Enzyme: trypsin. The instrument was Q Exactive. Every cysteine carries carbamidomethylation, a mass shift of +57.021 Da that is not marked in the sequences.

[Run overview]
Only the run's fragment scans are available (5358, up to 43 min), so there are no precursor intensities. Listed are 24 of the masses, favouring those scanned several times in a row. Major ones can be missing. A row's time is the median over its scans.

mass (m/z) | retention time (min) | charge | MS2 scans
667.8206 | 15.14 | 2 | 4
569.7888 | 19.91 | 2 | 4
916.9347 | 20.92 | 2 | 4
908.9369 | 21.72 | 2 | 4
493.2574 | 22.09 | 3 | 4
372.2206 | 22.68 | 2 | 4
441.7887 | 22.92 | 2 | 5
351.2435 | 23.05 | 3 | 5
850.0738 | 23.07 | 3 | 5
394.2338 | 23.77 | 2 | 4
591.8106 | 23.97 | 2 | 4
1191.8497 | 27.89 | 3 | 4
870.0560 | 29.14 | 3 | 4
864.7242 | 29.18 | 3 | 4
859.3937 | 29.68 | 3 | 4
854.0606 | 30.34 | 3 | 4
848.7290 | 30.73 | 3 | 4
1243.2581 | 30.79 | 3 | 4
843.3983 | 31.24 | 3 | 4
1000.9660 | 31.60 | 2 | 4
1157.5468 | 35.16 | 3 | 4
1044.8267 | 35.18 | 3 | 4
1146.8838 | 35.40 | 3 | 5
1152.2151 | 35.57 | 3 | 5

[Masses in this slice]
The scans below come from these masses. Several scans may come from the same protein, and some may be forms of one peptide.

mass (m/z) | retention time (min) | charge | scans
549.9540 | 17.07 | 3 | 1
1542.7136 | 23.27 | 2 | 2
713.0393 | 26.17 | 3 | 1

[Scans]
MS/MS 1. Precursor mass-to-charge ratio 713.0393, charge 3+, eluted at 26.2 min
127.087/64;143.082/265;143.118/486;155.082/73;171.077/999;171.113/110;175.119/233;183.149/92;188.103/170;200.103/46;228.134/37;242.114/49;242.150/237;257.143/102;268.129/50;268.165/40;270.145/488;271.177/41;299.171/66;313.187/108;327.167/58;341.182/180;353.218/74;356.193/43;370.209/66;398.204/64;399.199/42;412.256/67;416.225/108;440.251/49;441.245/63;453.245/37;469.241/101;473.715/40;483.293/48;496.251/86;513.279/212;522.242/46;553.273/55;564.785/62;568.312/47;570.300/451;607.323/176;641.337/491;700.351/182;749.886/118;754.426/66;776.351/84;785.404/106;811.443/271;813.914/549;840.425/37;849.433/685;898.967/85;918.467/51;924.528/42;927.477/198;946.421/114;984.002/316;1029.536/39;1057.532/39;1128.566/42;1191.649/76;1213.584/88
Peptide call: GIPGVSGSVGEPGPIGISGPPGAR and a sodium ion in place of a proton (+21.982 Da), position not fixed by the fragments (confidence 0.40)
Fragment annotation: 175.12 -> y1, 641.34 -> y7, 754.43 -> y8, 924.53 -> y10, 785.40 -> y17^2, 813.91 -> y18^2, 984.00 -> y22^2, 171.11 -> b2, 268.17 -> b3, 568.31 -> b7, 1213.58 -> b14, 143.12 -> a2, 242.11 -> int. SGP, 341.18 -> int. PGVS, 398.20 -> int. PGVSG

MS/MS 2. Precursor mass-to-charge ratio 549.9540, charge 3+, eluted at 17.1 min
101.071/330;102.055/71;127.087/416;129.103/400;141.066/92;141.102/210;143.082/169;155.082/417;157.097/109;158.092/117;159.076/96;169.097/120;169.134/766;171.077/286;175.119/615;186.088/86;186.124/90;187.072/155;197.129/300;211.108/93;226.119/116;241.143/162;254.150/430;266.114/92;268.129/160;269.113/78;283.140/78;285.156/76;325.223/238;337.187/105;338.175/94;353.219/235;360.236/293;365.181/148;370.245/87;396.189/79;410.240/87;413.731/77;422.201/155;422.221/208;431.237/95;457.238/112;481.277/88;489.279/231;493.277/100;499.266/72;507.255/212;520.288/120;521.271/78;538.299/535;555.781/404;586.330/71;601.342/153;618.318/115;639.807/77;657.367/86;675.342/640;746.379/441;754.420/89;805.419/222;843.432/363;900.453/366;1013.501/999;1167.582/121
Peptide call: PTGIQGPPGPAGEEGKR (confidence 0.99)
Fragment annotation: 175.12 -> y1, 360.24 -> y3, 489.28 -> y4, 618.32 -> y5, 675.34 -> y6, 338.18 -> y6^2, 746.38 -> y7, 843.43 -> y8, 422.22 -> y8^2, 900.45 -> y9, 805.42 -> b9, 158.09 -> y1-NH3, 365.18 -> y7-NH3^2, 1013.50 -> b12-NH3, 226.12 -> int. GPA, 283.14 -> int. QGP, 101.07 -> immonium Q, 102.06 -> immonium E

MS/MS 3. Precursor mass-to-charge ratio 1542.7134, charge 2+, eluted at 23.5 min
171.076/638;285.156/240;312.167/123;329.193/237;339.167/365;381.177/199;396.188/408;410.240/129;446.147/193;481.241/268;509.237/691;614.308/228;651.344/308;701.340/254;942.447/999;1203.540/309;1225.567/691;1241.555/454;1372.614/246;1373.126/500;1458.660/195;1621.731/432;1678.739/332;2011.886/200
Peptide call: GIP[+15.9949]GPPGSP[+15.9949]GPQGFQGP[+15.9949]PGEPGEPGSSGPMGPR (confidence 0.25)
Fragment annotation: 329.19 -> y3, 614.31 -> y6, 701.34 -> y7, 942.45 -> y10, 1225.57 -> y13, 1621.73 -> y17, 1678.74 -> y18, 1203.54 -> y25^2, 1372.61 -> y29^2, 312.17 -> y3-NH3, 171.08 -> int. P[+15.9949]G, 339.17 -> int. PPGS, 381.18 -> int. PGEP, 396.19 -> int. P[+15.9949]GPQ, 509.24 -> int. P[+15.9949]GPPGS, 1373.13 -> y29^2 M+1

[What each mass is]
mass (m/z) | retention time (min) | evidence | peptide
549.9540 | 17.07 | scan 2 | PTGIQGPPGPAGEEGKR
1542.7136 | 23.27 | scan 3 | GIP[+15.9949]GPPGSP[+15.9949]GPQGFQGP[+15.9949]PGEPGEPGSSGPMGPR (only a guess)
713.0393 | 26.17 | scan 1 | GIPGVSGSVGEPGPIGISGPPGAR, carrying a sodium ion in place of a proton (+21.982 Da) at an undetermined site (only a guess)